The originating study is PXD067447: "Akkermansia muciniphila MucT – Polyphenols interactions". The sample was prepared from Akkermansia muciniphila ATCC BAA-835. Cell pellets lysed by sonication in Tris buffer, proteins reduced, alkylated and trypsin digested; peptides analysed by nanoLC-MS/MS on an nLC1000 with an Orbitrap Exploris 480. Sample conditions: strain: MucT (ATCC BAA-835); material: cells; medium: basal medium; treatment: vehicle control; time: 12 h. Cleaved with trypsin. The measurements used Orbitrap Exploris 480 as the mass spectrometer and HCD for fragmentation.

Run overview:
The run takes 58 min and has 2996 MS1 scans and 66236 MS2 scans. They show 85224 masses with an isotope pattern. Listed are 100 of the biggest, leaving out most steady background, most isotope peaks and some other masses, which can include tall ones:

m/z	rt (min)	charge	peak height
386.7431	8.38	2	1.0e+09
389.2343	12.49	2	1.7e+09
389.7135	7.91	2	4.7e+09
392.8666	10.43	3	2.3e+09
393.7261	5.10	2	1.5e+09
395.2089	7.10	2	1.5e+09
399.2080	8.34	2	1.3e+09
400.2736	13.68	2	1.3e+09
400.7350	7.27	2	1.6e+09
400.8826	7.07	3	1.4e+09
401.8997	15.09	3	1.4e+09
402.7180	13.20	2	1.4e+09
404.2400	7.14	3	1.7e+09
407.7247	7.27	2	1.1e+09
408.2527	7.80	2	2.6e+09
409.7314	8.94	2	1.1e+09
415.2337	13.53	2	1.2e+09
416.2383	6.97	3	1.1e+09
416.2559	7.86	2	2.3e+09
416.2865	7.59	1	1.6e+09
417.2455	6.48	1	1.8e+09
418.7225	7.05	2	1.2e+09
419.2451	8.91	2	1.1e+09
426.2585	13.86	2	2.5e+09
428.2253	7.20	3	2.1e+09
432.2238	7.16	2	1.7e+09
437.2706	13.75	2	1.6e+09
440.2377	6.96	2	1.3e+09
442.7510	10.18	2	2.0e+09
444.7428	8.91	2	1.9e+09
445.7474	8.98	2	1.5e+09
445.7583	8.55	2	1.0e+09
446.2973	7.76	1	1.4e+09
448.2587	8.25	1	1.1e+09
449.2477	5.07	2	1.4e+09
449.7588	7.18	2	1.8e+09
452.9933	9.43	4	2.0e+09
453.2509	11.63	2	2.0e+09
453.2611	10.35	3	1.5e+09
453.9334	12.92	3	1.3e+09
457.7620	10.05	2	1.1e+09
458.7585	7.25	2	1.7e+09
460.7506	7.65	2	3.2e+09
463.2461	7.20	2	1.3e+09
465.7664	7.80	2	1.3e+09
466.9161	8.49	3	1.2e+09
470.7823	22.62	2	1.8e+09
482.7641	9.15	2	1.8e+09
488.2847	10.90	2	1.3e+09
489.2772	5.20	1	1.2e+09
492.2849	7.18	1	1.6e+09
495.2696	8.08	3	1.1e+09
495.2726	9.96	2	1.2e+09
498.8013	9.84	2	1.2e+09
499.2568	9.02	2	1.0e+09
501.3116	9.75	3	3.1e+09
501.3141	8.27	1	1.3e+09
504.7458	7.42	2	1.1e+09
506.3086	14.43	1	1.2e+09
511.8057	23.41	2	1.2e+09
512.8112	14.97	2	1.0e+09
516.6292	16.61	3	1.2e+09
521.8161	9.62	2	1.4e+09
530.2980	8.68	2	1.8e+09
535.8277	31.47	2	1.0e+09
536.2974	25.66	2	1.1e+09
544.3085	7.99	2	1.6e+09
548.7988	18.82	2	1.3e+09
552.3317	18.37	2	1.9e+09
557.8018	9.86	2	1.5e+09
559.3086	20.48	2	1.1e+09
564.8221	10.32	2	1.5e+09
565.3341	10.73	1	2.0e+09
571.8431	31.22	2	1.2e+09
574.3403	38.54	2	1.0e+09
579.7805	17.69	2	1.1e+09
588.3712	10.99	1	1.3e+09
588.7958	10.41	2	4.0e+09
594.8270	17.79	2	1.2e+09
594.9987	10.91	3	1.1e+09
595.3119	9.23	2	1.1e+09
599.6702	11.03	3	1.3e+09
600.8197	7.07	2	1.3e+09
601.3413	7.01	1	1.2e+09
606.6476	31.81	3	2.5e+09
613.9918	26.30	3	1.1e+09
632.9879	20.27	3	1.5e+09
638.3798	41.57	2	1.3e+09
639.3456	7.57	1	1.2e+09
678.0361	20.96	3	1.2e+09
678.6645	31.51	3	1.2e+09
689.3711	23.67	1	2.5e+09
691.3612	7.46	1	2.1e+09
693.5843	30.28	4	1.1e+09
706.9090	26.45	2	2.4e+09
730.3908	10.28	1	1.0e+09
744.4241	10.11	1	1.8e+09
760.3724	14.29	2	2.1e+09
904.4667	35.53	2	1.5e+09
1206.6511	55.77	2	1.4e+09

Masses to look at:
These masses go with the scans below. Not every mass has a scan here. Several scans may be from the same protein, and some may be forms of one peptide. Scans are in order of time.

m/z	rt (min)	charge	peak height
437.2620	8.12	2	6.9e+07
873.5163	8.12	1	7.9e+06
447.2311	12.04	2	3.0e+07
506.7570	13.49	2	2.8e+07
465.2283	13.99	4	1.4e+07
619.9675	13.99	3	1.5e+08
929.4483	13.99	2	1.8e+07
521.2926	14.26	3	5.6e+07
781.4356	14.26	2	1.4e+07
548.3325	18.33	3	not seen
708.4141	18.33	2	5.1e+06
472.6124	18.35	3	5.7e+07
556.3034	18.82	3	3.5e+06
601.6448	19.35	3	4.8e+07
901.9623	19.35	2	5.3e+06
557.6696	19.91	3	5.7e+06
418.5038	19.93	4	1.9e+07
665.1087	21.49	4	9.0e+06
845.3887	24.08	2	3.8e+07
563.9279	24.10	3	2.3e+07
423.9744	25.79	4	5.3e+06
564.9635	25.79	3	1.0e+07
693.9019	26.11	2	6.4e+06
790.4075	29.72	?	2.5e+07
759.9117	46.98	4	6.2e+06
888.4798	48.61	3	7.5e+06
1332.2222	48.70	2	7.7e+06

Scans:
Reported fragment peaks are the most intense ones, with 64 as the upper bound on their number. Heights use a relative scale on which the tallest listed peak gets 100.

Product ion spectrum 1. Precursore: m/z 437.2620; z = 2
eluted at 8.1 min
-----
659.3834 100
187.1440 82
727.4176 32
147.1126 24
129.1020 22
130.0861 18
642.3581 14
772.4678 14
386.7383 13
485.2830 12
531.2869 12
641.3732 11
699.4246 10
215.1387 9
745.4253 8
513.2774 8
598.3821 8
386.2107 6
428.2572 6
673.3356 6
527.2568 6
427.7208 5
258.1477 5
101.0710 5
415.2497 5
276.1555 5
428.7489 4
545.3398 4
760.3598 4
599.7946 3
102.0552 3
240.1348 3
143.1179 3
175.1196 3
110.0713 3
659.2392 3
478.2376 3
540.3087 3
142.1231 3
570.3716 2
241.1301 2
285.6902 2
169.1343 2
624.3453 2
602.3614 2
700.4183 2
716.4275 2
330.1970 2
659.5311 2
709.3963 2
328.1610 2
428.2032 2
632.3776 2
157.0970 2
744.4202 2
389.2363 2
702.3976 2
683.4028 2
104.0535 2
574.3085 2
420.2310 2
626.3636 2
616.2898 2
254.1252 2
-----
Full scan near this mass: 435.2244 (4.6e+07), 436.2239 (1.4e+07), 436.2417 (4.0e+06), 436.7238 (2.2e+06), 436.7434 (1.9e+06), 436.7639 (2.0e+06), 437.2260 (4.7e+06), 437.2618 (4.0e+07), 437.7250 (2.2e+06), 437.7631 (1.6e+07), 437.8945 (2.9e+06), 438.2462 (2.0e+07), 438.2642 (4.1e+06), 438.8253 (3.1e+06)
Peak annotations: 147.11 = y(1), 276.16 = y(2), 389.24 = y(3), 545.34 = y(4), 659.38 = y(5), 330.20 = y(5)^2, 772.47 = y(6), 386.74 = y(6)^2, 215.14 = b(2), 485.28 = b(4), 129.10 = y(1)-H2O, 130.09 = y(1)-NH3, 258.15 = y(2)-H2O, 641.37 = y(5)-H2O, 642.36 = y(5)-NH3, 709.40 = b(6)-H2O, 187.14 = a(2), 428.26 = p-H2O^2, 428.75 = p-NH3^2, 513.28 = NRLE internal, 102.06 = immonium E
Assignment: TINRLEK
Reliability: firm

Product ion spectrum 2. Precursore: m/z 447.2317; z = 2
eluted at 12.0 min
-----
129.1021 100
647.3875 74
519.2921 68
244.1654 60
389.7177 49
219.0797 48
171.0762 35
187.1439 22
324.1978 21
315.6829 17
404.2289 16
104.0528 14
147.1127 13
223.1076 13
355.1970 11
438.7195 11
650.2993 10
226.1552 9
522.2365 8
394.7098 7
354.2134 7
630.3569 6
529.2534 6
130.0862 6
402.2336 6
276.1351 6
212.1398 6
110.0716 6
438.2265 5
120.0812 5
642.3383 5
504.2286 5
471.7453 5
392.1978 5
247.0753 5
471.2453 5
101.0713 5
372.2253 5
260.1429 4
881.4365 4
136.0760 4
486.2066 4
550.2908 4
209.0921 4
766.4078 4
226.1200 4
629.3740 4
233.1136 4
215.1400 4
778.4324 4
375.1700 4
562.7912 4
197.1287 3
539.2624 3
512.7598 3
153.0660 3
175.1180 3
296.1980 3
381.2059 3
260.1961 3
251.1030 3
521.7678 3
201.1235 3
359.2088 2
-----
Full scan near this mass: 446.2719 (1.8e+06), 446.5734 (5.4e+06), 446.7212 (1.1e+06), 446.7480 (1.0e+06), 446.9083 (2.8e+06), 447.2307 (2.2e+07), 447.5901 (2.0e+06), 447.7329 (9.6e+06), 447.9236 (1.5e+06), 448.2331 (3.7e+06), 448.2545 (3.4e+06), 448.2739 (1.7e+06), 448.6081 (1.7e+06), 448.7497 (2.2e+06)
Peak annotations: 147.11 = y(1), 244.17 = y(2), 372.23 = y(3), 519.29 = y(4), 647.39 = y(5), 324.20 = y(5)^2, 778.43 = y(6), 389.72 = y(6)^2, 247.08 = b(2), 375.17 = b(3), 522.24 = b(4), 650.30 = b(5), 129.10 = y(1)-H2O, 130.09 = y(1)-NH3, 226.16 = y(2)-H2O, 354.21 = y(3)-H2O, 355.20 = y(3)-NH3, 630.36 = y(5)-NH3, 315.68 = y(5)-NH3^2, 381.21 = y(6)-NH3^2, 504.23 = b(4)-H2O, 219.08 = a(2), 438.23 = p-H2O^2, 438.72 = p-NH3^2, 226.12 = QP internal, 260.14 = MK internal, 276.14 = FQ internal, 404.23 = KFQ internal, 101.07 = immonium Q, 104.05 = immonium M, 120.08 = immonium F
Assignment: DMKFQPK
Reliability: firm

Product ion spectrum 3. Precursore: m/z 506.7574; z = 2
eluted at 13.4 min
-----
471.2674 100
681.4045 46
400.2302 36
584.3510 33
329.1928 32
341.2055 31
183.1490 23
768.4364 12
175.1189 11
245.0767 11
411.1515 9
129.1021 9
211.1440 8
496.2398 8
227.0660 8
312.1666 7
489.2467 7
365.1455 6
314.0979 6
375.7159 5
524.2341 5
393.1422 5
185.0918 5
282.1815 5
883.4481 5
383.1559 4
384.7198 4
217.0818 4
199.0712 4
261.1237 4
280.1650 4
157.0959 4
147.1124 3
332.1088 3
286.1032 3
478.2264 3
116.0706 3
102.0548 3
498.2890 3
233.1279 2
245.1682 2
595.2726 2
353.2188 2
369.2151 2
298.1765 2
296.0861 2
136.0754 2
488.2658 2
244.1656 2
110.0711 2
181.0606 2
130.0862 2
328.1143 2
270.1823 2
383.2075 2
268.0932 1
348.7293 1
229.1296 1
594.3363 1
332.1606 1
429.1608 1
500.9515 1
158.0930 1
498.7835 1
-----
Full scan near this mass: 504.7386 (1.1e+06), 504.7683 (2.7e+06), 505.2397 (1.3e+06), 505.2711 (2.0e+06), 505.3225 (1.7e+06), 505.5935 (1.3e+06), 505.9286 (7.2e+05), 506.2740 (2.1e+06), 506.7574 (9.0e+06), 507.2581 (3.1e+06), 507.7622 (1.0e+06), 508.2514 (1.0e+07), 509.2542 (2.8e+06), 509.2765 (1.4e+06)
Peak annotations: nothing assigned
Assignment: none found

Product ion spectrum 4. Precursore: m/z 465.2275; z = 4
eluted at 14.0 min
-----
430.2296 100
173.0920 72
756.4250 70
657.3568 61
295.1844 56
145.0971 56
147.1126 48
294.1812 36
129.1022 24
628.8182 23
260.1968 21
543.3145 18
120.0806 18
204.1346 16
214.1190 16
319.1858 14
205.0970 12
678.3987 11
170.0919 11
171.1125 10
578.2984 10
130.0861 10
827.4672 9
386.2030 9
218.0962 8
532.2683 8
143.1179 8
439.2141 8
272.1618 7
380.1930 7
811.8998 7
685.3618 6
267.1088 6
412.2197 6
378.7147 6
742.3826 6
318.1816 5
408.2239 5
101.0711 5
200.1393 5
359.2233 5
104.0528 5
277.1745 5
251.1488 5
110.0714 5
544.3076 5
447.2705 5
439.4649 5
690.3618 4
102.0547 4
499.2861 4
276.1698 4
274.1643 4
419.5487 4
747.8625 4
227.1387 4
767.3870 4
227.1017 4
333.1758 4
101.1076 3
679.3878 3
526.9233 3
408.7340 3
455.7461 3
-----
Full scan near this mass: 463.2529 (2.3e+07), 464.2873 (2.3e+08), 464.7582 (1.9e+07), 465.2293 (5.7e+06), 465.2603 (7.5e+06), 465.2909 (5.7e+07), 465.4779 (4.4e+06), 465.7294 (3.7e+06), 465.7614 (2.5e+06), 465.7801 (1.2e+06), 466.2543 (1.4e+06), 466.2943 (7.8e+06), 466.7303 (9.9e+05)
Peak annotations: 147.11 = y(1), 578.30 = y(10)^2, 628.82 = y(11)^2, 419.55 = y(11)^3, 685.36 = y(12)^2, 742.38 = y(13)^2, 129.10 = y(1)-H2O, 130.09 = y(1)-NH3, 218.10 = a(2), 101.11 = immonium K, 102.05 = immonium E, 104.05 = immonium M, 110.07 = immonium H
Assignment: NMENLTNDRLHTNGTK
Reliability: good

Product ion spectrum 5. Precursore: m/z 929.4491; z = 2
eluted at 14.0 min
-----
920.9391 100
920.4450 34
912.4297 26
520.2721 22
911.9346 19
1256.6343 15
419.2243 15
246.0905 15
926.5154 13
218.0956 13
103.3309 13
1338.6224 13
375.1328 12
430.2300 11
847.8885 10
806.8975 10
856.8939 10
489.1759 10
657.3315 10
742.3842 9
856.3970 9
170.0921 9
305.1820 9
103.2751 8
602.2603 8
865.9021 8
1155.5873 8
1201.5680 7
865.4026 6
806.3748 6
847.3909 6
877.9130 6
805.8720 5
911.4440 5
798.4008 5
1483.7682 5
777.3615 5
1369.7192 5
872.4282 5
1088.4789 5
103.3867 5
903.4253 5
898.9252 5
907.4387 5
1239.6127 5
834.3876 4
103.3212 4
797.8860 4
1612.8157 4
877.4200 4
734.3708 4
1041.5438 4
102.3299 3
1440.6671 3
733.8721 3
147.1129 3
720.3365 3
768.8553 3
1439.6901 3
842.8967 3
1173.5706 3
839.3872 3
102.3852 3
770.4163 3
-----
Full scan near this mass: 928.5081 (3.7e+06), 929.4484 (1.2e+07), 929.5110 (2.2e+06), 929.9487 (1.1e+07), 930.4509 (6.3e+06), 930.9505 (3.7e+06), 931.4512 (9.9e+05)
Peak annotations: 147.11 = y(1), 305.18 = y(3), 419.22 = y(4), 520.27 = y(5), 657.33 = y(6), 770.42 = y(7), 926.52 = y(8), 1041.54 = y(9), 1155.59 = y(10), 1256.63 = y(11), 1369.72 = y(12), 1483.77 = y(13), 742.38 = y(13)^2, 1612.82 = y(14), 872.43 = y(15)^2, 246.09 = b(2), 375.13 = b(3), 489.18 = b(4), 602.26 = b(5), 1088.48 = b(9), 1201.57 = b(10), 1338.62 = b(11), 720.34 = b(12)^2, 777.36 = b(13)^2, 805.87 = b(14)^2, 856.40 = b(15)^2, 1239.61 = y(11)-NH3, 733.87 = y(13)-NH3^2, 847.39 = b(15)-H2O^2, 847.89 = b(15)-NH3^2, 218.10 = a(2), 1173.57 = a(10), 920.45 = p-H2O^2, 920.94 = p-NH3^2, 734.37 = y(13)-NH3^2 isotope, 806.37 = b(14)^2 isotope, 856.89 = b(15)^2 isotope
Assignment: NMENLTNDRLHTNGTK
Reliability: firm

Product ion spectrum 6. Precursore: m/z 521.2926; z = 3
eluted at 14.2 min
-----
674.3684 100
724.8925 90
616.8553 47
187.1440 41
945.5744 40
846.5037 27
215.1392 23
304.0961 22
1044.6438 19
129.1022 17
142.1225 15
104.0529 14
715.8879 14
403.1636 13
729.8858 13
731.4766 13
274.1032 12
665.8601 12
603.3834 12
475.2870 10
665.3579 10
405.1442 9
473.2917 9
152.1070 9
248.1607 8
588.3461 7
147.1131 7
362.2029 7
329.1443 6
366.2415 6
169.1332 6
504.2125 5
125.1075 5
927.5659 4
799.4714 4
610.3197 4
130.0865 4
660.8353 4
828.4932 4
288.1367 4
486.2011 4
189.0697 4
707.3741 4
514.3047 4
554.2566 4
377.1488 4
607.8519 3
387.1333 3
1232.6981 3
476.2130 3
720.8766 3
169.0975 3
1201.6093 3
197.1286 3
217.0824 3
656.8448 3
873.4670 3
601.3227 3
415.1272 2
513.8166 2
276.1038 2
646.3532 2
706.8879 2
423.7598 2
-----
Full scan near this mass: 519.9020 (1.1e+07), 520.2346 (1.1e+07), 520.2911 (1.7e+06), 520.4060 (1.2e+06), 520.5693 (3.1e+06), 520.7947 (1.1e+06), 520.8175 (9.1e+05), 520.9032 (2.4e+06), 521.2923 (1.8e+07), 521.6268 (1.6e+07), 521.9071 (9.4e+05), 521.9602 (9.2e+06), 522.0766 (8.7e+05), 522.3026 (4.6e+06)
Peak annotations: 147.11 = y(1), 248.16 = y(2), 362.20 = y(3), 475.29 = y(4), 603.38 = y(5), 731.48 = y(6), 366.24 = y(6)^2, 846.50 = y(7), 423.76 = y(7)^2, 945.57 = y(8), 473.29 = y(8)^2, 1044.64 = y(9), 588.35 = y(10)^2, 1232.70 = y(11), 616.86 = y(11)^2, 674.37 = y(12)^2, 724.89 = y(13)^2, 215.14 = b(2), 129.10 = y(1)-H2O, 130.09 = y(1)-NH3, 828.49 = y(7)-H2O, 927.57 = y(8)-H2O, 513.82 = y(9)-H2O^2, 607.85 = y(11)-H2O^2, 665.36 = y(12)-H2O^2, 665.86 = y(12)-NH3^2, 715.89 = y(13)-H2O^2, 197.13 = b(2)-H2O, 187.14 = a(2), 189.07 = GM internal, 217.08 = TD internal, 274.10 = TDG internal, 288.14 = GMV internal, 304.10 = DGM internal, 403.16 = DGMV internal, 405.14 = TDGM internal, 104.05 = immonium M
Assignment: LTDGMVVDKKLNTK
Reliability: firm

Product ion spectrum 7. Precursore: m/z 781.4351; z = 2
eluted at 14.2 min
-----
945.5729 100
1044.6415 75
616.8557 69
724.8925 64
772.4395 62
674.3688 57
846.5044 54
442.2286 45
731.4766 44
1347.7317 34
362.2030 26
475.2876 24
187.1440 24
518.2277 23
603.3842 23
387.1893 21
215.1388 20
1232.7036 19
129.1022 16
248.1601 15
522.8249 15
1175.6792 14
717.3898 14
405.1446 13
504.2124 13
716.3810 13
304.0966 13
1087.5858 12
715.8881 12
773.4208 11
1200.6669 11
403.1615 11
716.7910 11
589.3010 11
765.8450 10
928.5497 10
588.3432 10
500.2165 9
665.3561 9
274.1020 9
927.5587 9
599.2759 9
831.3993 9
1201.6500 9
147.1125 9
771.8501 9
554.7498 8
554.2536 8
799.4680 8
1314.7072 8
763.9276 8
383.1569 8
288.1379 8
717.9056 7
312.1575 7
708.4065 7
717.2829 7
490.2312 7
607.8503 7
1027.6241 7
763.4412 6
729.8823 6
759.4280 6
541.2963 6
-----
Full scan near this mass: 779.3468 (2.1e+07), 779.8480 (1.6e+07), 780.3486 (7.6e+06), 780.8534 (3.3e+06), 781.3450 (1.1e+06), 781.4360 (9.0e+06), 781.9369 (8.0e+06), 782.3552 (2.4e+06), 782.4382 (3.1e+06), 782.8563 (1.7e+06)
The same neutral mass as scan 6, in a different charge state and at about the same time. Recurring here: that scan's y(7), y(8), y(9), y(10)^2, y(11), y(11)^2, y(12)^2 and y(13)^2.
Peak annotations: 147.11 = y(1), 248.16 = y(2), 362.20 = y(3), 475.29 = y(4), 603.38 = y(5), 731.48 = y(6), 846.50 = y(7), 945.57 = y(8), 1044.64 = y(9), 522.82 = y(9)^2, 1175.68 = y(10), 588.34 = y(10)^2, 1232.70 = y(11), 616.86 = y(11)^2, 1347.73 = y(12), 674.37 = y(12)^2, 724.89 = y(13)^2, 215.14 = b(2), 387.19 = b(4), 518.23 = b(5), 831.40 = b(8), 1087.59 = b(10), 1200.67 = b(11), 1314.71 = b(12), 129.10 = y(1)-H2O, 927.56 = y(8)-H2O, 928.55 = y(8)-NH3, 1027.62 = y(9)-NH3, 607.85 = y(11)-H2O^2, 715.89 = y(13)-H2O^2, 716.38 = y(13)-NH3^2, 312.16 = b(3)-H2O, 500.22 = b(5)-H2O, 187.14 = a(2), 490.23 = a(5), 274.10 = TDG internal, 288.14 = GMV internal, 304.10 = DGM internal, 403.16 = DGMV internal, 405.14 = TDGM internal
Assignment: LTDGMVVDKKLNTK
Reliability: firm

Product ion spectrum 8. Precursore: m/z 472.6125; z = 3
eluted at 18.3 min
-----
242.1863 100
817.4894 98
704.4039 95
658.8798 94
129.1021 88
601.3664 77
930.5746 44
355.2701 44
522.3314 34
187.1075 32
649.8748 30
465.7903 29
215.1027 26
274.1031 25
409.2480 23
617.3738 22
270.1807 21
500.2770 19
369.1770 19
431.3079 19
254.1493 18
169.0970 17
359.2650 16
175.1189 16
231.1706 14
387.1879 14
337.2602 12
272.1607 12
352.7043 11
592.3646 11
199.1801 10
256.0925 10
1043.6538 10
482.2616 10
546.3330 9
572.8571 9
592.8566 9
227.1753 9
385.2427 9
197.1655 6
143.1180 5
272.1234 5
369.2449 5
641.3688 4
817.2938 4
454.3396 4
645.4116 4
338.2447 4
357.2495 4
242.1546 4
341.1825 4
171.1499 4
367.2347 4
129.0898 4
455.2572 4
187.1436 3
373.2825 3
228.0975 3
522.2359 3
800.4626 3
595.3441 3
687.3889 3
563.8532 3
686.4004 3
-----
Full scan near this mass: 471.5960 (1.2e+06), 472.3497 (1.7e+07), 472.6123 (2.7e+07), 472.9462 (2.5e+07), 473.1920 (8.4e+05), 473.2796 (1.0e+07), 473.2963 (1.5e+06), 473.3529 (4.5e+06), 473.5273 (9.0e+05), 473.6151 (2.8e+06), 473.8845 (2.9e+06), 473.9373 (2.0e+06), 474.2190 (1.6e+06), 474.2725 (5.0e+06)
Peak annotations: 175.12 = y(1), 431.31 = y(3), 546.33 = y(4), 617.37 = y(5), 704.40 = y(6), 352.70 = y(6)^2, 817.49 = y(7), 409.25 = y(7)^2, 930.57 = y(8), 465.79 = y(8)^2, 1043.65 = y(9), 522.33 = y(9)^2, 572.86 = y(10)^2, 601.37 = y(11)^2, 658.88 = y(12)^2, 215.10 = b(2), 272.12 = b(3), 686.40 = y(6)-H2O, 800.46 = y(7)-NH3, 563.85 = y(10)-H2O^2, 592.36 = y(11)-H2O^2, 592.86 = y(11)-NH3^2, 649.87 = y(12)-H2O^2, 187.11 = a(2), 199.18 = LL-CO internal, 227.18 = LL internal, 254.15 = GTL-H2O internal, 256.09 = DGT-H2O internal, 272.16 = GTL internal, 274.10 = DGT internal, 385.24 = GTLL internal, 387.19 = DGTL internal
Assignment: VDGTLLLSADKKR
Reliability: firm

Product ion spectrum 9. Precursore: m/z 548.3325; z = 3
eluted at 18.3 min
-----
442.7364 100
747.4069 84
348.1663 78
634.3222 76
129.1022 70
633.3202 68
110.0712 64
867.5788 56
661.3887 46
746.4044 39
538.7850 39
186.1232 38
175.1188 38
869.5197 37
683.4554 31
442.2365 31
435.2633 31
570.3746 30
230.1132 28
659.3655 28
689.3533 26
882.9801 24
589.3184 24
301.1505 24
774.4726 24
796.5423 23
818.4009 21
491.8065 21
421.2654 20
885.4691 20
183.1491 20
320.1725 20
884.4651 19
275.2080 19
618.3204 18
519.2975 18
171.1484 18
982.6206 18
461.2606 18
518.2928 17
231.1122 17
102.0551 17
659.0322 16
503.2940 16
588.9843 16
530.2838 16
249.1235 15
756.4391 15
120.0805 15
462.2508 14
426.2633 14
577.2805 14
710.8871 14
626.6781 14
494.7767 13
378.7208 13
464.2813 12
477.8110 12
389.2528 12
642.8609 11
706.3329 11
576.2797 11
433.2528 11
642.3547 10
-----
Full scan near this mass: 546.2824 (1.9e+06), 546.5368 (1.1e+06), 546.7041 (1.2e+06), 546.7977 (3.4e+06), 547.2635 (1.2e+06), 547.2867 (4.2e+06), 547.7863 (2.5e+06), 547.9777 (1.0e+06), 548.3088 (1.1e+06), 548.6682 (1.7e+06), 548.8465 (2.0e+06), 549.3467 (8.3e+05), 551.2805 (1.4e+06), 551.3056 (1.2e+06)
Peak annotations: 275.21 = y(2), 661.39 = y(6), 774.47 = y(7), 756.44 = b(7), 378.72 = b(7)^2, 869.52 = b(8), 435.26 = b(8)^2, 491.81 = b(9)^2, 129.10 = y(1)-H2O, 426.26 = b(8)-H2O^2
Assignment: KVRVDGTLLLSADKK
Reliability: good
Likely co-fragmented peptide: TQAILPLRGK/2 at m/z 548.85, with 230.11 = b(2), 301.15 = b(3), 570.37 = y(5), 683.46 = y(6), 796.54 = y(7), 867.58 = y(8)

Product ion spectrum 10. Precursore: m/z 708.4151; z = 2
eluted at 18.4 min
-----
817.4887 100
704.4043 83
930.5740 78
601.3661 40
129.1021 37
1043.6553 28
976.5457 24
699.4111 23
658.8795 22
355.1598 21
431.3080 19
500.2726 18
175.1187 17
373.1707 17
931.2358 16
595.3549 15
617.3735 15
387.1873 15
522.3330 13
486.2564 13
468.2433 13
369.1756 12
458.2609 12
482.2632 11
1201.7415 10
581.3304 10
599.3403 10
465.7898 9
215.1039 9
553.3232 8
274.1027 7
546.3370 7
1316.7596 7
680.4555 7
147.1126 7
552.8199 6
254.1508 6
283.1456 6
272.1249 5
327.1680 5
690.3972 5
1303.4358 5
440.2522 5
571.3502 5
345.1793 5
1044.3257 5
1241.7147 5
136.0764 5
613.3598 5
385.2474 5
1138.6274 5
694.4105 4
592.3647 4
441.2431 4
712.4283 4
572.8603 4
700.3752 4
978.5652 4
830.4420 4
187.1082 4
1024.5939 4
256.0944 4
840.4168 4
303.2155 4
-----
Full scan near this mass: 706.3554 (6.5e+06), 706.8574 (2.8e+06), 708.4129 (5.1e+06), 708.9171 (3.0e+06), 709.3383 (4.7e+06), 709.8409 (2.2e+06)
Same neutral mass as scan 8, at another charge and at about the same time. Shared peaks include scan 8's y(7), y(8), y(8)^2, y(9), y(9)^2, y(10)^2, y(11)^2 and y(12)^2.
Peak annotations: 175.12 = y(1), 303.22 = y(2), 431.31 = y(3), 546.34 = y(4), 617.37 = y(5), 704.40 = y(6), 817.49 = y(7), 930.57 = y(8), 465.79 = y(8)^2, 1043.66 = y(9), 522.33 = y(9)^2, 572.86 = y(10)^2, 1201.74 = y(11), 601.37 = y(11)^2, 1316.76 = y(12), 658.88 = y(12)^2, 215.10 = b(2), 272.12 = b(3), 373.17 = b(4), 486.26 = b(5), 599.34 = b(6), 712.43 = b(7), 1241.71 = b(12), 592.36 = y(11)-H2O^2, 355.16 = b(4)-H2O, 468.24 = b(5)-H2O, 581.33 = b(6)-H2O, 694.41 = b(7)-H2O, 187.11 = a(2), 345.18 = a(4), 458.26 = a(5), 699.41 = p-H2O^2, 256.09 = DGT-H2O internal, 274.10 = DGT internal, 385.25 = GTLL internal, 387.19 = DGTL internal
Assignment: VDGTLLLSADKKR
Reliability: firm

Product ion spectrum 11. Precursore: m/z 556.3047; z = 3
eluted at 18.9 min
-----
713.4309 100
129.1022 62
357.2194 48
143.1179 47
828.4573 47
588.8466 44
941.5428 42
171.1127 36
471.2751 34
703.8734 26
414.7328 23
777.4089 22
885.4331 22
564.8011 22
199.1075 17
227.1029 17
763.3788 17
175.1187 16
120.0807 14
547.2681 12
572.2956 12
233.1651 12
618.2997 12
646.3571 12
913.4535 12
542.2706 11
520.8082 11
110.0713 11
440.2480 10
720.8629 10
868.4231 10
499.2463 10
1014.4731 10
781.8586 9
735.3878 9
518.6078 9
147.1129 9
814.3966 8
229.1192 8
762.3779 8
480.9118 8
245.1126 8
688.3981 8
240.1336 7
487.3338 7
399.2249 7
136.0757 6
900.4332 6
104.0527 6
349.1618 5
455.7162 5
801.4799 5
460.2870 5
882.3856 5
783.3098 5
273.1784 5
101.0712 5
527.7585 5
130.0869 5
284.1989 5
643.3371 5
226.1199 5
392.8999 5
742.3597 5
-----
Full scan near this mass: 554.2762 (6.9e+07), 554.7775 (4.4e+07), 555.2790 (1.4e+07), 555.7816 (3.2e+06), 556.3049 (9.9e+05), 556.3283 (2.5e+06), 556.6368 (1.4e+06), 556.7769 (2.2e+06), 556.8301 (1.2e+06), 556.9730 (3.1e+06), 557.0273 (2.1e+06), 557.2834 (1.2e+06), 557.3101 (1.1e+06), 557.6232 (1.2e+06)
Peak annotations: nothing assigned
Assignment: no reliable match
A peptide near this m/z would explain some peaks: AVIDPEKIAR/2 at m/z 556.33, with 171.11 = b(2), 175.12 = y(1), 284.20 = b(3), 399.22 = b(4), 487.33 = y(4), 713.43 = y(6), 828.46 = y(7), 941.54 = y(8)

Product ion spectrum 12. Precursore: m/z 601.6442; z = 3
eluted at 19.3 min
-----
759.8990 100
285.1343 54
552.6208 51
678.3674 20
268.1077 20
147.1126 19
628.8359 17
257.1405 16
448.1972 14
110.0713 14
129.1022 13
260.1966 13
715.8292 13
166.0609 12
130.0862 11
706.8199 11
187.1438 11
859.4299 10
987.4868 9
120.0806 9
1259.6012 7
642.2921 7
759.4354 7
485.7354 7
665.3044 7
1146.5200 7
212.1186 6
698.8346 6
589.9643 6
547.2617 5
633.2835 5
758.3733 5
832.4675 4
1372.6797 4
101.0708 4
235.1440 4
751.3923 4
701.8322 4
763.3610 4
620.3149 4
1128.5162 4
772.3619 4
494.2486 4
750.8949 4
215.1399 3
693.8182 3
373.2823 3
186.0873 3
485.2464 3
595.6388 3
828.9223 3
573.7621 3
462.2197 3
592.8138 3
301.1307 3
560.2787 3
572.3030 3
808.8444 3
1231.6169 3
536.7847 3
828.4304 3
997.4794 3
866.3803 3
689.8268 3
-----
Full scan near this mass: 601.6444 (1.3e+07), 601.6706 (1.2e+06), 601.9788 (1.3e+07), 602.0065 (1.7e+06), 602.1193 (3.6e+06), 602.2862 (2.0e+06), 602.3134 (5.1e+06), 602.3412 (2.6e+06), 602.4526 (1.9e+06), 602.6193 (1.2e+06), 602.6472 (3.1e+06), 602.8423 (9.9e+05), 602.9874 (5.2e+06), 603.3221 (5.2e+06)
Peak annotations: 147.11 = y(1), 260.20 = y(2), 373.28 = y(3), 187.14 = y(3)^2, 759.44 = y(8), 628.84 = y(12)^2, 678.37 = y(13)^2, 759.90 = y(14)^2, 828.43 = y(15)^2, 552.62 = y(15)^3, 285.13 = b(2), 448.20 = b(3), 547.26 = b(4), 665.30 = b(12)^2, 715.83 = b(13)^2, 772.36 = b(14)^2, 129.10 = y(1)-H2O, 130.09 = y(1)-NH3, 620.31 = y(12)-NH3^2, 750.89 = y(14)-H2O^2, 751.39 = y(14)-NH3^2, 706.82 = b(13)-H2O^2, 763.36 = b(14)-H2O^2, 257.14 = a(2), 595.64 = p-H2O^3, 215.14 = TL internal, 301.13 = HY internal, 110.07 = immonium H, 120.08 = immonium F
Assignment: FHYVPREDGGNGTLLK
Reliability: firm

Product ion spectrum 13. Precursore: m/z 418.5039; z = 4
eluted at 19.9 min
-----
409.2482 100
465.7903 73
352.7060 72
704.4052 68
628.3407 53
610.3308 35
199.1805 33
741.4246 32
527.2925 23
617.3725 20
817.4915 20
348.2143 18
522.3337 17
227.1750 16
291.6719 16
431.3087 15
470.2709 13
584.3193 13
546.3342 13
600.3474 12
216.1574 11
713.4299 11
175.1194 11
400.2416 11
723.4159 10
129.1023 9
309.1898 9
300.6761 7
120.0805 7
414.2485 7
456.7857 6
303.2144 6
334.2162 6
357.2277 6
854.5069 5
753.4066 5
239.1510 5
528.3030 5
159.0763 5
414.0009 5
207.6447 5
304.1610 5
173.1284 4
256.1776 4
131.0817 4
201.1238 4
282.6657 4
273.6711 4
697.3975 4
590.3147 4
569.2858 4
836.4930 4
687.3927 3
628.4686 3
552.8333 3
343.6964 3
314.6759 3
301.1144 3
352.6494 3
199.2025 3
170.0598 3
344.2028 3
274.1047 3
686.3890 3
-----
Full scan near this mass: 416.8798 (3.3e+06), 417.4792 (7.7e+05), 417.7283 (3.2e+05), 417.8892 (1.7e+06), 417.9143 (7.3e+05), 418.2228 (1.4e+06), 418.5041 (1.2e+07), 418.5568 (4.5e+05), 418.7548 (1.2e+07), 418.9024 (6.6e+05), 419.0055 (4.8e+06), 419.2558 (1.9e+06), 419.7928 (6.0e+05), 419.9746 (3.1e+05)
Relative to scan 8, the neutral mass is about 255.17 Da heavier. Shared peaks include scan 8's y(4), y(5), y(6), y(6)^2, y(7), y(7)^2, y(8)^2 and y(9)^2. Shifted by that mass: scan 8's b(2) to 470.27 (b(4) here), b(3) to 527.29 (b(5) here).
Peak annotations: 175.12 = y(1), 303.21 = y(2), 431.31 = y(3), 216.16 = y(3)^2, 546.33 = y(4), 273.67 = y(4)^2, 617.37 = y(5), 309.19 = y(5)^2, 704.41 = y(6), 352.71 = y(6)^2, 817.49 = y(7), 409.25 = y(7)^2, 465.79 = y(8)^2, 522.33 = y(9)^2, 256.18 = b(2), 470.27 = b(4), 527.29 = b(5), 628.34 = b(6), 314.68 = b(6)^2, 741.42 = b(7), 854.51 = b(8), 207.64 = y(3)-NH3^2, 600.35 = y(5)-NH3, 300.68 = y(5)-NH3^2, 686.39 = y(6)-H2O, 343.70 = y(6)-H2O^2, 400.24 = y(7)-H2O^2, 456.79 = y(8)-H2O^2, 239.15 = b(2)-NH3, 120.08 = b(2)-NH3^2, 610.33 = b(6)-H2O, 723.42 = b(7)-H2O, 836.49 = b(8)-H2O, 713.43 = a(7), 414.00 = p-H2O^4, 414.25 = p-NH3^4, 131.08 = GT-CO internal, 159.08 = GT internal, 173.13 = LS-CO internal, 199.18 = LL-CO internal, 201.12 = LS internal, 227.18 = LL internal, 274.10 = DGT internal
Assignment: VRVDGTLLLSADKKR
Reliability: firm

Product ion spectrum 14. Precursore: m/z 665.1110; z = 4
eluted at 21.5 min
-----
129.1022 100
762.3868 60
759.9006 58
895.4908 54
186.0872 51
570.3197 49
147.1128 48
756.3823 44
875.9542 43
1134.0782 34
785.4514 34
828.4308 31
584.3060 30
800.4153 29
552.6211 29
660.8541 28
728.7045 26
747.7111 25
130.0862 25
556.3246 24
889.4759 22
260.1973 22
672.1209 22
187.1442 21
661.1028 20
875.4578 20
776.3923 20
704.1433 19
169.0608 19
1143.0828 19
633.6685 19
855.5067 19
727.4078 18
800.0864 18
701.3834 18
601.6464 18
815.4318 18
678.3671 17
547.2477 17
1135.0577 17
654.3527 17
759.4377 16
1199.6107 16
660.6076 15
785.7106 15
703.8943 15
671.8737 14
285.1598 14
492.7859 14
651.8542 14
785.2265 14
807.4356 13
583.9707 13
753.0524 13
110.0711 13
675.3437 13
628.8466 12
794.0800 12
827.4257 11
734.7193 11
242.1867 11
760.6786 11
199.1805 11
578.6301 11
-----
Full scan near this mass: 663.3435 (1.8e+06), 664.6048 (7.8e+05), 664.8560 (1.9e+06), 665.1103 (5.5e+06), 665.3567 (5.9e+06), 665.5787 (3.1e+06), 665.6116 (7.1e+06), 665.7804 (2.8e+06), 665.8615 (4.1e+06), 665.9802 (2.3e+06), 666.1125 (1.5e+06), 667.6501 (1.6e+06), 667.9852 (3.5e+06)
Relative to scan 12, the neutral mass is about 854.50 Da heavier. Shared peaks include scan 12's y(1), y(2), y(3)^2, y(8), y(13)^2, y(14)^2, y(15)^2 and y(15)^3. Shifted by that mass, divided by the ion's charge: that scan's b(13)^2 to 1143.08 (b(20)^2 here), b(14)^2 to 1199.61 (b(21)^2 here).
Peak annotations: 147.11 = y(1), 260.20 = y(2), 187.14 = y(3)^2, 759.44 = y(8), 678.37 = y(13)^2, 759.90 = y(14)^2, 828.43 = y(15)^2, 552.62 = y(15)^3, 601.65 = y(16)^3, 727.41 = b(6), 855.51 = b(7), 570.32 = b(9)^2, 651.85 = b(10)^2, 701.38 = b(11)^2, 633.67 = b(15)^3, 728.70 = b(19)^3, 1143.08 = b(20)^2, 762.39 = b(20)^3, 1199.61 = b(21)^2, 800.09 = b(21)^3, 129.10 = y(1)-H2O, 130.09 = y(1)-NH3, 242.19 = y(2)-H2O, 492.79 = b(8)-H2O^2, 1134.08 = b(20)-H2O^2, 660.61 = p-H2O^4, 660.85 = p-NH3^4, 110.07 = immonium H, 661.10 = p-NH3^4 isotope, 800.42 = b(21)^3 isotope
Assignment: TINRLEKFHYVPREDGGNGTLLK
Reliability: firm
Likely co-fragmented peptide: GQVIIKPGTVKPHKNFKAEVYVLTKEEGGR/5 at m/z 665.38, with 186.09 = b(2), 547.25 = y(5), 675.34 = y(6), 776.39 = y(7), 889.48 = y(8)

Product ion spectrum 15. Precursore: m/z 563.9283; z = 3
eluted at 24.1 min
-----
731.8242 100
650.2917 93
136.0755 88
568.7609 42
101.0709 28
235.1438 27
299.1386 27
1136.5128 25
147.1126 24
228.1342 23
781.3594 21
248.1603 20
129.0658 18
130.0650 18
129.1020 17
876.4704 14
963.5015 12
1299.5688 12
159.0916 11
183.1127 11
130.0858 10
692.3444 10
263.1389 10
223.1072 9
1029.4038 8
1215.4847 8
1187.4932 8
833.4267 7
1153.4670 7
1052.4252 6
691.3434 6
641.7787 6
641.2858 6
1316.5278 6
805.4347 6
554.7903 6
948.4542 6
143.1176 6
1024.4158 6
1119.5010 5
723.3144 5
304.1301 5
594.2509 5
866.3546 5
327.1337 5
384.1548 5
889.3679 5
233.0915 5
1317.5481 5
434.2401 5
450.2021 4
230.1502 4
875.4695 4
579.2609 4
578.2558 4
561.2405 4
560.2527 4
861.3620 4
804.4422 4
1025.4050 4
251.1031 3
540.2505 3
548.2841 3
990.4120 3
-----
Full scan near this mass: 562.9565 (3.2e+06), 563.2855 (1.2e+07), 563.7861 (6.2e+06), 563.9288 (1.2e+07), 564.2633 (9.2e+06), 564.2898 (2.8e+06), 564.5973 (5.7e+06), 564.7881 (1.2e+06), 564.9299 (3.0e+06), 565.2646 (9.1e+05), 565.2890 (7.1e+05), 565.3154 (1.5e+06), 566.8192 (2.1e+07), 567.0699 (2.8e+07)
Peak annotations: 147.11 = y(1), 248.16 = y(2), 434.24 = y(3), 548.28 = y(4), 833.43 = y(6), 948.45 = y(7), 540.25 = y(8)^2, 1136.51 = y(9), 568.76 = y(9)^2, 1299.57 = y(10), 650.29 = y(10)^2, 731.82 = y(11)^2, 781.36 = y(12)^2, 129.07 = b(2), 228.13 = b(3), 129.10 = y(1)-H2O, 130.09 = y(1)-NH3, 230.15 = y(2)-H2O, 560.25 = y(9)-NH3^2, 641.29 = y(10)-H2O^2, 641.78 = y(10)-NH3^2, 723.31 = y(11)-NH3^2, 101.07 = a(2), 235.14 = VY-CO internal, 263.14 = VY internal, 299.14 = YY-CO internal, 327.13 = YY internal, 384.15 = YYG internal, 136.08 = immonium Y, 159.09 = immonium W
Assignment: GAVYYGMDRENWTK
Reliability: firm
Likely co-fragmented peptide: YSALIQGMDK/2 at m/z 563.28, with 251.10 = b(2), 450.20 = y(4), 578.26 = y(5), 691.34 = y(6), 875.47 = y(8)

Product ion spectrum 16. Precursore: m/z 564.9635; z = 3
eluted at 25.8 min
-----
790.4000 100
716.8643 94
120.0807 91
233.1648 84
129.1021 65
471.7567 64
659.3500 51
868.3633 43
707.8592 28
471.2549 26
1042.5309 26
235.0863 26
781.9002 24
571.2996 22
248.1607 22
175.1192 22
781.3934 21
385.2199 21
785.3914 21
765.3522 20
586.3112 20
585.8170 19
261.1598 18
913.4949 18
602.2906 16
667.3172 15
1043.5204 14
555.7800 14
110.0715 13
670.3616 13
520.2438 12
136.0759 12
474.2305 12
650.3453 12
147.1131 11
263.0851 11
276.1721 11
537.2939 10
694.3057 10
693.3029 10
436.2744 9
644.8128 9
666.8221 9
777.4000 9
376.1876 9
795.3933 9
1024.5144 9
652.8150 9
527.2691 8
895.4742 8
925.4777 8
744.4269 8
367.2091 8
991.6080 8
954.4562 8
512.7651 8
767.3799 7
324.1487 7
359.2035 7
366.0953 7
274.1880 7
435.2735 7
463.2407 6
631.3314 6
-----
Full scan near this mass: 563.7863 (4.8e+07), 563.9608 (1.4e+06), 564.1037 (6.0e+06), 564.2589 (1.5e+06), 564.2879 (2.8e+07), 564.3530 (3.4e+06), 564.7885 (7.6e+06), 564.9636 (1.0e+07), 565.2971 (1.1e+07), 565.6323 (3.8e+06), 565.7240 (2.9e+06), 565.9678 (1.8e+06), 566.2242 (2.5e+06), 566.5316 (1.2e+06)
Peak annotations: 147.11 = y(1), 248.16 = y(2), 385.22 = y(3), 571.30 = y(4), 670.36 = y(5), 785.39 = y(6), 913.49 = y(7), 1042.53 = y(8), 585.82 = y(9)^2, 659.35 = y(10)^2, 716.86 = y(11)^2, 790.40 = y(12)^2, 527.27 = y(12)^3, 261.16 = b(2), 376.19 = b(3), 129.10 = y(1)-H2O, 367.21 = y(3)-H2O, 767.38 = y(6)-H2O, 895.47 = y(7)-H2O, 1024.51 = y(8)-H2O, 512.77 = y(8)-H2O^2, 650.35 = y(10)-H2O^2, 707.86 = y(11)-H2O^2, 781.39 = y(12)-H2O^2, 233.16 = a(2), 276.17 = FK internal, 520.24 = DFKE internal, 110.07 = immonium H, 120.08 = immonium F, 781.90 = y(12)-H2O^2 isotope
Assignment: LFDFKEKDVWHTK
Reliability: firm

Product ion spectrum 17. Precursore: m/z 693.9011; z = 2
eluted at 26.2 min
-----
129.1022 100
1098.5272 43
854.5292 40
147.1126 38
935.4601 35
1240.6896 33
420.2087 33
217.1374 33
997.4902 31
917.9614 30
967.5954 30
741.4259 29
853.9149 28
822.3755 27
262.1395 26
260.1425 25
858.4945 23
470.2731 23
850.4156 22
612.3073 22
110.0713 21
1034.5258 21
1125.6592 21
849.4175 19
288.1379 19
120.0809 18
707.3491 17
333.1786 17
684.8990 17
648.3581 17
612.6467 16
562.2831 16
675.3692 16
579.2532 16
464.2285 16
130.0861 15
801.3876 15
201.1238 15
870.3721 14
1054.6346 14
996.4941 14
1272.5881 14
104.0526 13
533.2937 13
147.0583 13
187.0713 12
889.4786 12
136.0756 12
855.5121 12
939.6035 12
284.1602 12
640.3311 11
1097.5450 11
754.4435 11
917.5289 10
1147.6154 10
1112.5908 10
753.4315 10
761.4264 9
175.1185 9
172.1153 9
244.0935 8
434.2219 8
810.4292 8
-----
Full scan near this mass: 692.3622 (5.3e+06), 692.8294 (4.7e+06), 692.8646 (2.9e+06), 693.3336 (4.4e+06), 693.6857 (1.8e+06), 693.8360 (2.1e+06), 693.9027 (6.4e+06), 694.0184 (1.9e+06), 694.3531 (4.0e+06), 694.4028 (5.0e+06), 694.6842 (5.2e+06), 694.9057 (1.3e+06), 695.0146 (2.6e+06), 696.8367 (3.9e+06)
Compared with scan 13, this peptide measures about 284.20 Da lighter. Shared peaks include scan 13's b(4) and b(7). Moved by the same mass: scan 13's y(3) to 147.11 (y(1) here), y(4) to 262.14 (y(2) here), y(5) to 333.18 (y(3) here), y(6) to 420.21 (y(4) here), y(7) to 533.29 (y(5) here).
Peak annotations: 147.11 = y(1), 262.14 = y(2), 333.18 = y(3), 420.21 = y(4), 533.29 = y(5), 917.53 = y(9), 470.27 = b(4), 741.43 = b(7), 967.60 = b(9), 1054.63 = b(10), 1125.66 = b(11), 1240.69 = b(12), 129.10 = y(1)-H2O, 130.09 = y(1)-NH3, 939.60 = a(9), 684.90 = p-H2O^2
Assignment: VRVDGTLLLSADK
Reliability: firm
Likely co-fragmented peptide: MIKGEGQGMLVLDKDMSAR/3 at m/z 693.69, with 175.12 = y(1), 464.23 = y(4), 579.25 = y(5), 707.35 = y(6), 801.39 = b(8), 822.38 = y(7), 935.46 = y(8), 1034.53 = y(9), 1147.62 = y(10)

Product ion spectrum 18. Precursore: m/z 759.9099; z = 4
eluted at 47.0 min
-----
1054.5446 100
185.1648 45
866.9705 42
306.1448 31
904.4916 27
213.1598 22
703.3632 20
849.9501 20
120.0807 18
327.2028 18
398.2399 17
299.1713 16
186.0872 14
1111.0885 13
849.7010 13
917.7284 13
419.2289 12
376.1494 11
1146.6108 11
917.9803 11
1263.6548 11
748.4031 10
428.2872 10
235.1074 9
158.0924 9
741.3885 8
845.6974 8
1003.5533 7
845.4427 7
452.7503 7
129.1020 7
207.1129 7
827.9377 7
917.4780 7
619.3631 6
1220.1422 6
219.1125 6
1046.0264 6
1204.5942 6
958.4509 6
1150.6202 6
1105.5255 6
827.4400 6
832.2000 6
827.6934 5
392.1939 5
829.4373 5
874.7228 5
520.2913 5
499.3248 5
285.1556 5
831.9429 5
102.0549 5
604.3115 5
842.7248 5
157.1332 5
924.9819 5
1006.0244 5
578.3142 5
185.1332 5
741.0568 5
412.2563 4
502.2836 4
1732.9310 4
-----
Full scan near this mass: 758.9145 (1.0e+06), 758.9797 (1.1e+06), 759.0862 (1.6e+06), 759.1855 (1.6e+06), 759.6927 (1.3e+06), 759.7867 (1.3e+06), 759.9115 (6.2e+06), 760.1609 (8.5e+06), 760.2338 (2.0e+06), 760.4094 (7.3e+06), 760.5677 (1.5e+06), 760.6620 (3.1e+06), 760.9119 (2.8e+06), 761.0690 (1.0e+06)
Peak annotations: 392.19 = y(3), 520.29 = y(4), 619.36 = y(5), 748.40 = y(6), 904.49 = y(8), 452.75 = y(8)^2, 1003.55 = y(9), 502.28 = y(9)^2, 1150.62 = y(10), 1732.93 = y(15), 866.97 = y(15)^2, 578.31 = y(15)^3, 1006.02 = y(17)^2, 1054.54 = y(18)^2, 703.36 = y(18)^3, 1111.09 = y(19)^2, 741.06 = y(19)^3, 1146.61 = y(20)^2, 1220.14 = y(21)^2, 1263.65 = y(22)^2, 213.16 = b(2), 327.20 = b(3), 398.24 = b(4), 129.10 = y(1)-H2O, 1046.03 = y(18)-NH3^2, 185.16 = a(2), 158.09 = NA-CO internal, 186.09 = NA internal, 207.11 = SF-CO internal, 219.11 = FA internal, 235.11 = SF internal, 285.16 = VNA internal, 299.17 = NAL internal, 306.14 = SFA internal, 376.15 = PYD internal, 419.23 = ALSF internal, 102.05 = immonium E, 120.08 = immonium F, 741.39 = y(19)^3 isotope
Assignment: LVNALSFALPYDPKDLEFVGVEVKNMK
Reliability: firm

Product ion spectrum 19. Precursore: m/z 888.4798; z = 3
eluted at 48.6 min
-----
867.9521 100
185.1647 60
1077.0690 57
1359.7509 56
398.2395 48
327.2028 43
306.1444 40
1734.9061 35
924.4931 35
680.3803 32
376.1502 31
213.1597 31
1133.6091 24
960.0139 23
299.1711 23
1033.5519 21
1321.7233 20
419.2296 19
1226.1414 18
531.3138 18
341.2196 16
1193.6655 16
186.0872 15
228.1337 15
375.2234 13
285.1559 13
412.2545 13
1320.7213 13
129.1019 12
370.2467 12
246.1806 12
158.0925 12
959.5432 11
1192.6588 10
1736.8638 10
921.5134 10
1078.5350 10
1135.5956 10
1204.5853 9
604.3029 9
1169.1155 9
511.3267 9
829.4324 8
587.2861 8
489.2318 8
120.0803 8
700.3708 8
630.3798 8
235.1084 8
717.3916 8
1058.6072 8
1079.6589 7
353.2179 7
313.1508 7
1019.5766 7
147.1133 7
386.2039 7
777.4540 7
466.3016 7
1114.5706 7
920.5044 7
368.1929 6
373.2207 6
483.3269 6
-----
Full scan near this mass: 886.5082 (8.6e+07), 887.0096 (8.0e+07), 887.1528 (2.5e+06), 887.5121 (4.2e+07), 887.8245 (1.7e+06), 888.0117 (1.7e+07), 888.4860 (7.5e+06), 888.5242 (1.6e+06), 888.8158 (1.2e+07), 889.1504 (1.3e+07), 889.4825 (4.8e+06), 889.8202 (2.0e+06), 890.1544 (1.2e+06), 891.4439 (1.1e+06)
Against scan 18, the neutral mass is about 373.19 Da lighter. Recurring here: scan 18's b(2), b(3) and b(4). Shifted by that mass, divided by the ion's charge: that scan's y(15) to 1359.75 (y(12) here), y(15)^2 to 680.38 (y(12)^2 here), y(18)^2 to 867.95 (y(15)^2 here), y(19)^2 to 924.49 (y(16)^2 here), y(20)^2 to 960.01 (y(17)^2 here).
Peak annotations: 147.11 = y(1), 246.18 = y(2), 375.22 = y(3), 531.31 = y(5), 630.38 = y(6), 777.45 = y(7), 1019.58 = y(9), 1359.75 = y(12), 680.38 = y(12)^2, 1734.91 = y(15), 867.95 = y(15)^2, 924.49 = y(16)^2, 960.01 = y(17)^2, 1033.55 = y(18)^2, 1077.07 = y(19)^2, 1133.61 = y(20)^2, 1169.12 = y(21)^2, 1226.14 = y(22)^2, 213.16 = b(2), 327.20 = b(3), 398.24 = b(4), 511.33 = b(5), 129.10 = y(1)-H2O, 185.16 = a(2), 370.25 = a(4), 483.33 = a(5), 158.09 = NA-CO internal, 186.09 = NA internal, 235.11 = SF internal, 285.16 = VNA internal, 299.17 = NAL internal, 306.14 = SFA internal, 376.15 = PYD internal, 386.20 = NALS internal, 419.23 = ALSF internal, 489.23 = LPYD internal, 120.08 = immonium F
Assignment: LVNALSFALPYDPKDLEFVGVEVK
Reliability: firm

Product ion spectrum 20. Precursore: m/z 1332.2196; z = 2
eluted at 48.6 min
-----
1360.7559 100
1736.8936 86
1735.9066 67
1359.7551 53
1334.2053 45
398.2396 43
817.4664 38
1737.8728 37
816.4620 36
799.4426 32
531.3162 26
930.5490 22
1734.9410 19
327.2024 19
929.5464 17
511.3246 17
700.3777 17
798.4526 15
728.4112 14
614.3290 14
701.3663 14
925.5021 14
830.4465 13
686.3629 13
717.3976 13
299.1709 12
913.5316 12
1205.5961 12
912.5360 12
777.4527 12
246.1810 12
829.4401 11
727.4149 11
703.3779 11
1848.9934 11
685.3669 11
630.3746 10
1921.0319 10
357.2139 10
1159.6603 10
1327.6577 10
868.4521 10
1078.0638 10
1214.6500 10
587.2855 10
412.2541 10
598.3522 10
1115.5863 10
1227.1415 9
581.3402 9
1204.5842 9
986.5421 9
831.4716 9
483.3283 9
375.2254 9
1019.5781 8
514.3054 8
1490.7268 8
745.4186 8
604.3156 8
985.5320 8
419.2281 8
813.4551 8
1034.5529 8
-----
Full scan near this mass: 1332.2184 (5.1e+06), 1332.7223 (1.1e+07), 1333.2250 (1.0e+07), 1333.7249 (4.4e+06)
Same neutral mass as scan 19, at another charge and at about the same time. The peaks in common include that scan's b(4), b(5), y(2), y(3), y(5), y(7), y(9) and y(12).
Peak annotations: 246.18 = y(2), 375.23 = y(3), 531.32 = y(5), 777.45 = y(7), 1019.58 = y(9), 1359.76 = y(12), 327.20 = b(3), 398.24 = b(4), 511.32 = b(5), 598.35 = b(6), 745.42 = b(7), 816.46 = b(8), 929.55 = b(9), 357.21 = y(3)-H2O, 727.41 = b(7)-H2O, 798.45 = b(8)-H2O, 799.44 = b(8)-NH3, 483.33 = a(5), 299.17 = NAL internal, 419.23 = ALSF internal
Assignment: LVNALSFALPYDPKDLEFVGVEVK
Reliability: firm

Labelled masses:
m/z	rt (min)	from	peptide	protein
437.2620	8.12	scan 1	TINRLEK	Glycoside hydrolase family 31 (B2UQU9)
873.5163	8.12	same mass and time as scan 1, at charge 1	TINRLEK	Glycoside hydrolase family 31 (B2UQU9)
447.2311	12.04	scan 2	DMKFQPK	Glycoside hydrolase family 31 (B2UQU9)
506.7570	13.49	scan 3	unlabelled	-
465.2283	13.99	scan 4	NMENLTNDRLHTNGTK	Glycoside hydrolase family 31 (B2UQU9)
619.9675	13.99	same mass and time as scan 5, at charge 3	NMENLTNDRLHTNGTK	Glycoside hydrolase family 31 (B2UQU9)
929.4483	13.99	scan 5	NMENLTNDRLHTNGTK	Glycoside hydrolase family 31 (B2UQU9)
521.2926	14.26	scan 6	LTDGMVVDKKLNTK	Glycoside hydrolase family 31 (B2UQU9)
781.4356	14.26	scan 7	LTDGMVVDKKLNTK	Glycoside hydrolase family 31 (B2UQU9)
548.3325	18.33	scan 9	KVRVDGTLLLSADKK	Glycoside hydrolase family 31 (B2UQU9)
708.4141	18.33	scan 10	VDGTLLLSADKKR	Glycoside hydrolase family 31 (B2UQU9)
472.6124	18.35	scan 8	VDGTLLLSADKKR	Glycoside hydrolase family 31 (B2UQU9)
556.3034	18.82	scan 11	unlabelled	-
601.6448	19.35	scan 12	FHYVPREDGGNGTLLK	Glycoside hydrolase family 31 (B2UQU9)
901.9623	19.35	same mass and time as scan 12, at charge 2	FHYVPREDGGNGTLLK	Glycoside hydrolase family 31 (B2UQU9)
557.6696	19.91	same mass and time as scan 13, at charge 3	VRVDGTLLLSADKKR	Glycoside hydrolase family 31 (B2UQU9)
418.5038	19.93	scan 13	VRVDGTLLLSADKKR	Glycoside hydrolase family 31 (B2UQU9)
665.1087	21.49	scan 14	TINRLEKFHYVPREDGGNGTLLK	Glycoside hydrolase family 31 (B2UQU9)
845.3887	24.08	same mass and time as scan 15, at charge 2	GAVYYGMDRENWTK	Glycoside hydrolase family 31 (B2UQU9)
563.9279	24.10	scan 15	GAVYYGMDRENWTK	Glycoside hydrolase family 31 (B2UQU9)
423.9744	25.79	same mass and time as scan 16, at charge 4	LFDFKEKDVWHTK	Glycoside hydrolase family 31 (B2UQU9)
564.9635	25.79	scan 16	LFDFKEKDVWHTK	Glycoside hydrolase family 31 (B2UQU9)
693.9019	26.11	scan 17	VRVDGTLLLSADK	Glycoside hydrolase family 31 (B2UQU9)
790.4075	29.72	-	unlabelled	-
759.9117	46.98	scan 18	LVNALSFALPYDPKDLEFVGVEVKNMK	Glycoside hydrolase family 31 (B2UQU9)
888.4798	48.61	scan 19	LVNALSFALPYDPKDLEFVGVEVK	Glycoside hydrolase family 31 (B2UQU9)
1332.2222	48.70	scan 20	LVNALSFALPYDPKDLEFVGVEVK	Glycoside hydrolase family 31 (B2UQU9)

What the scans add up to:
- Scans 1, 2, 4, 5, 6, 7, 8, 9, 10, 12, 13, 14, 15, 16, 17, 18, 19 and 20: 14 peptides of Glycoside hydrolase family 31 (Amuc_1008, B2UQU9). These scans cover residues 969-981, 997-1033, 1183-1198, 1216-1258 and 1289-1309 of its 1311 residues.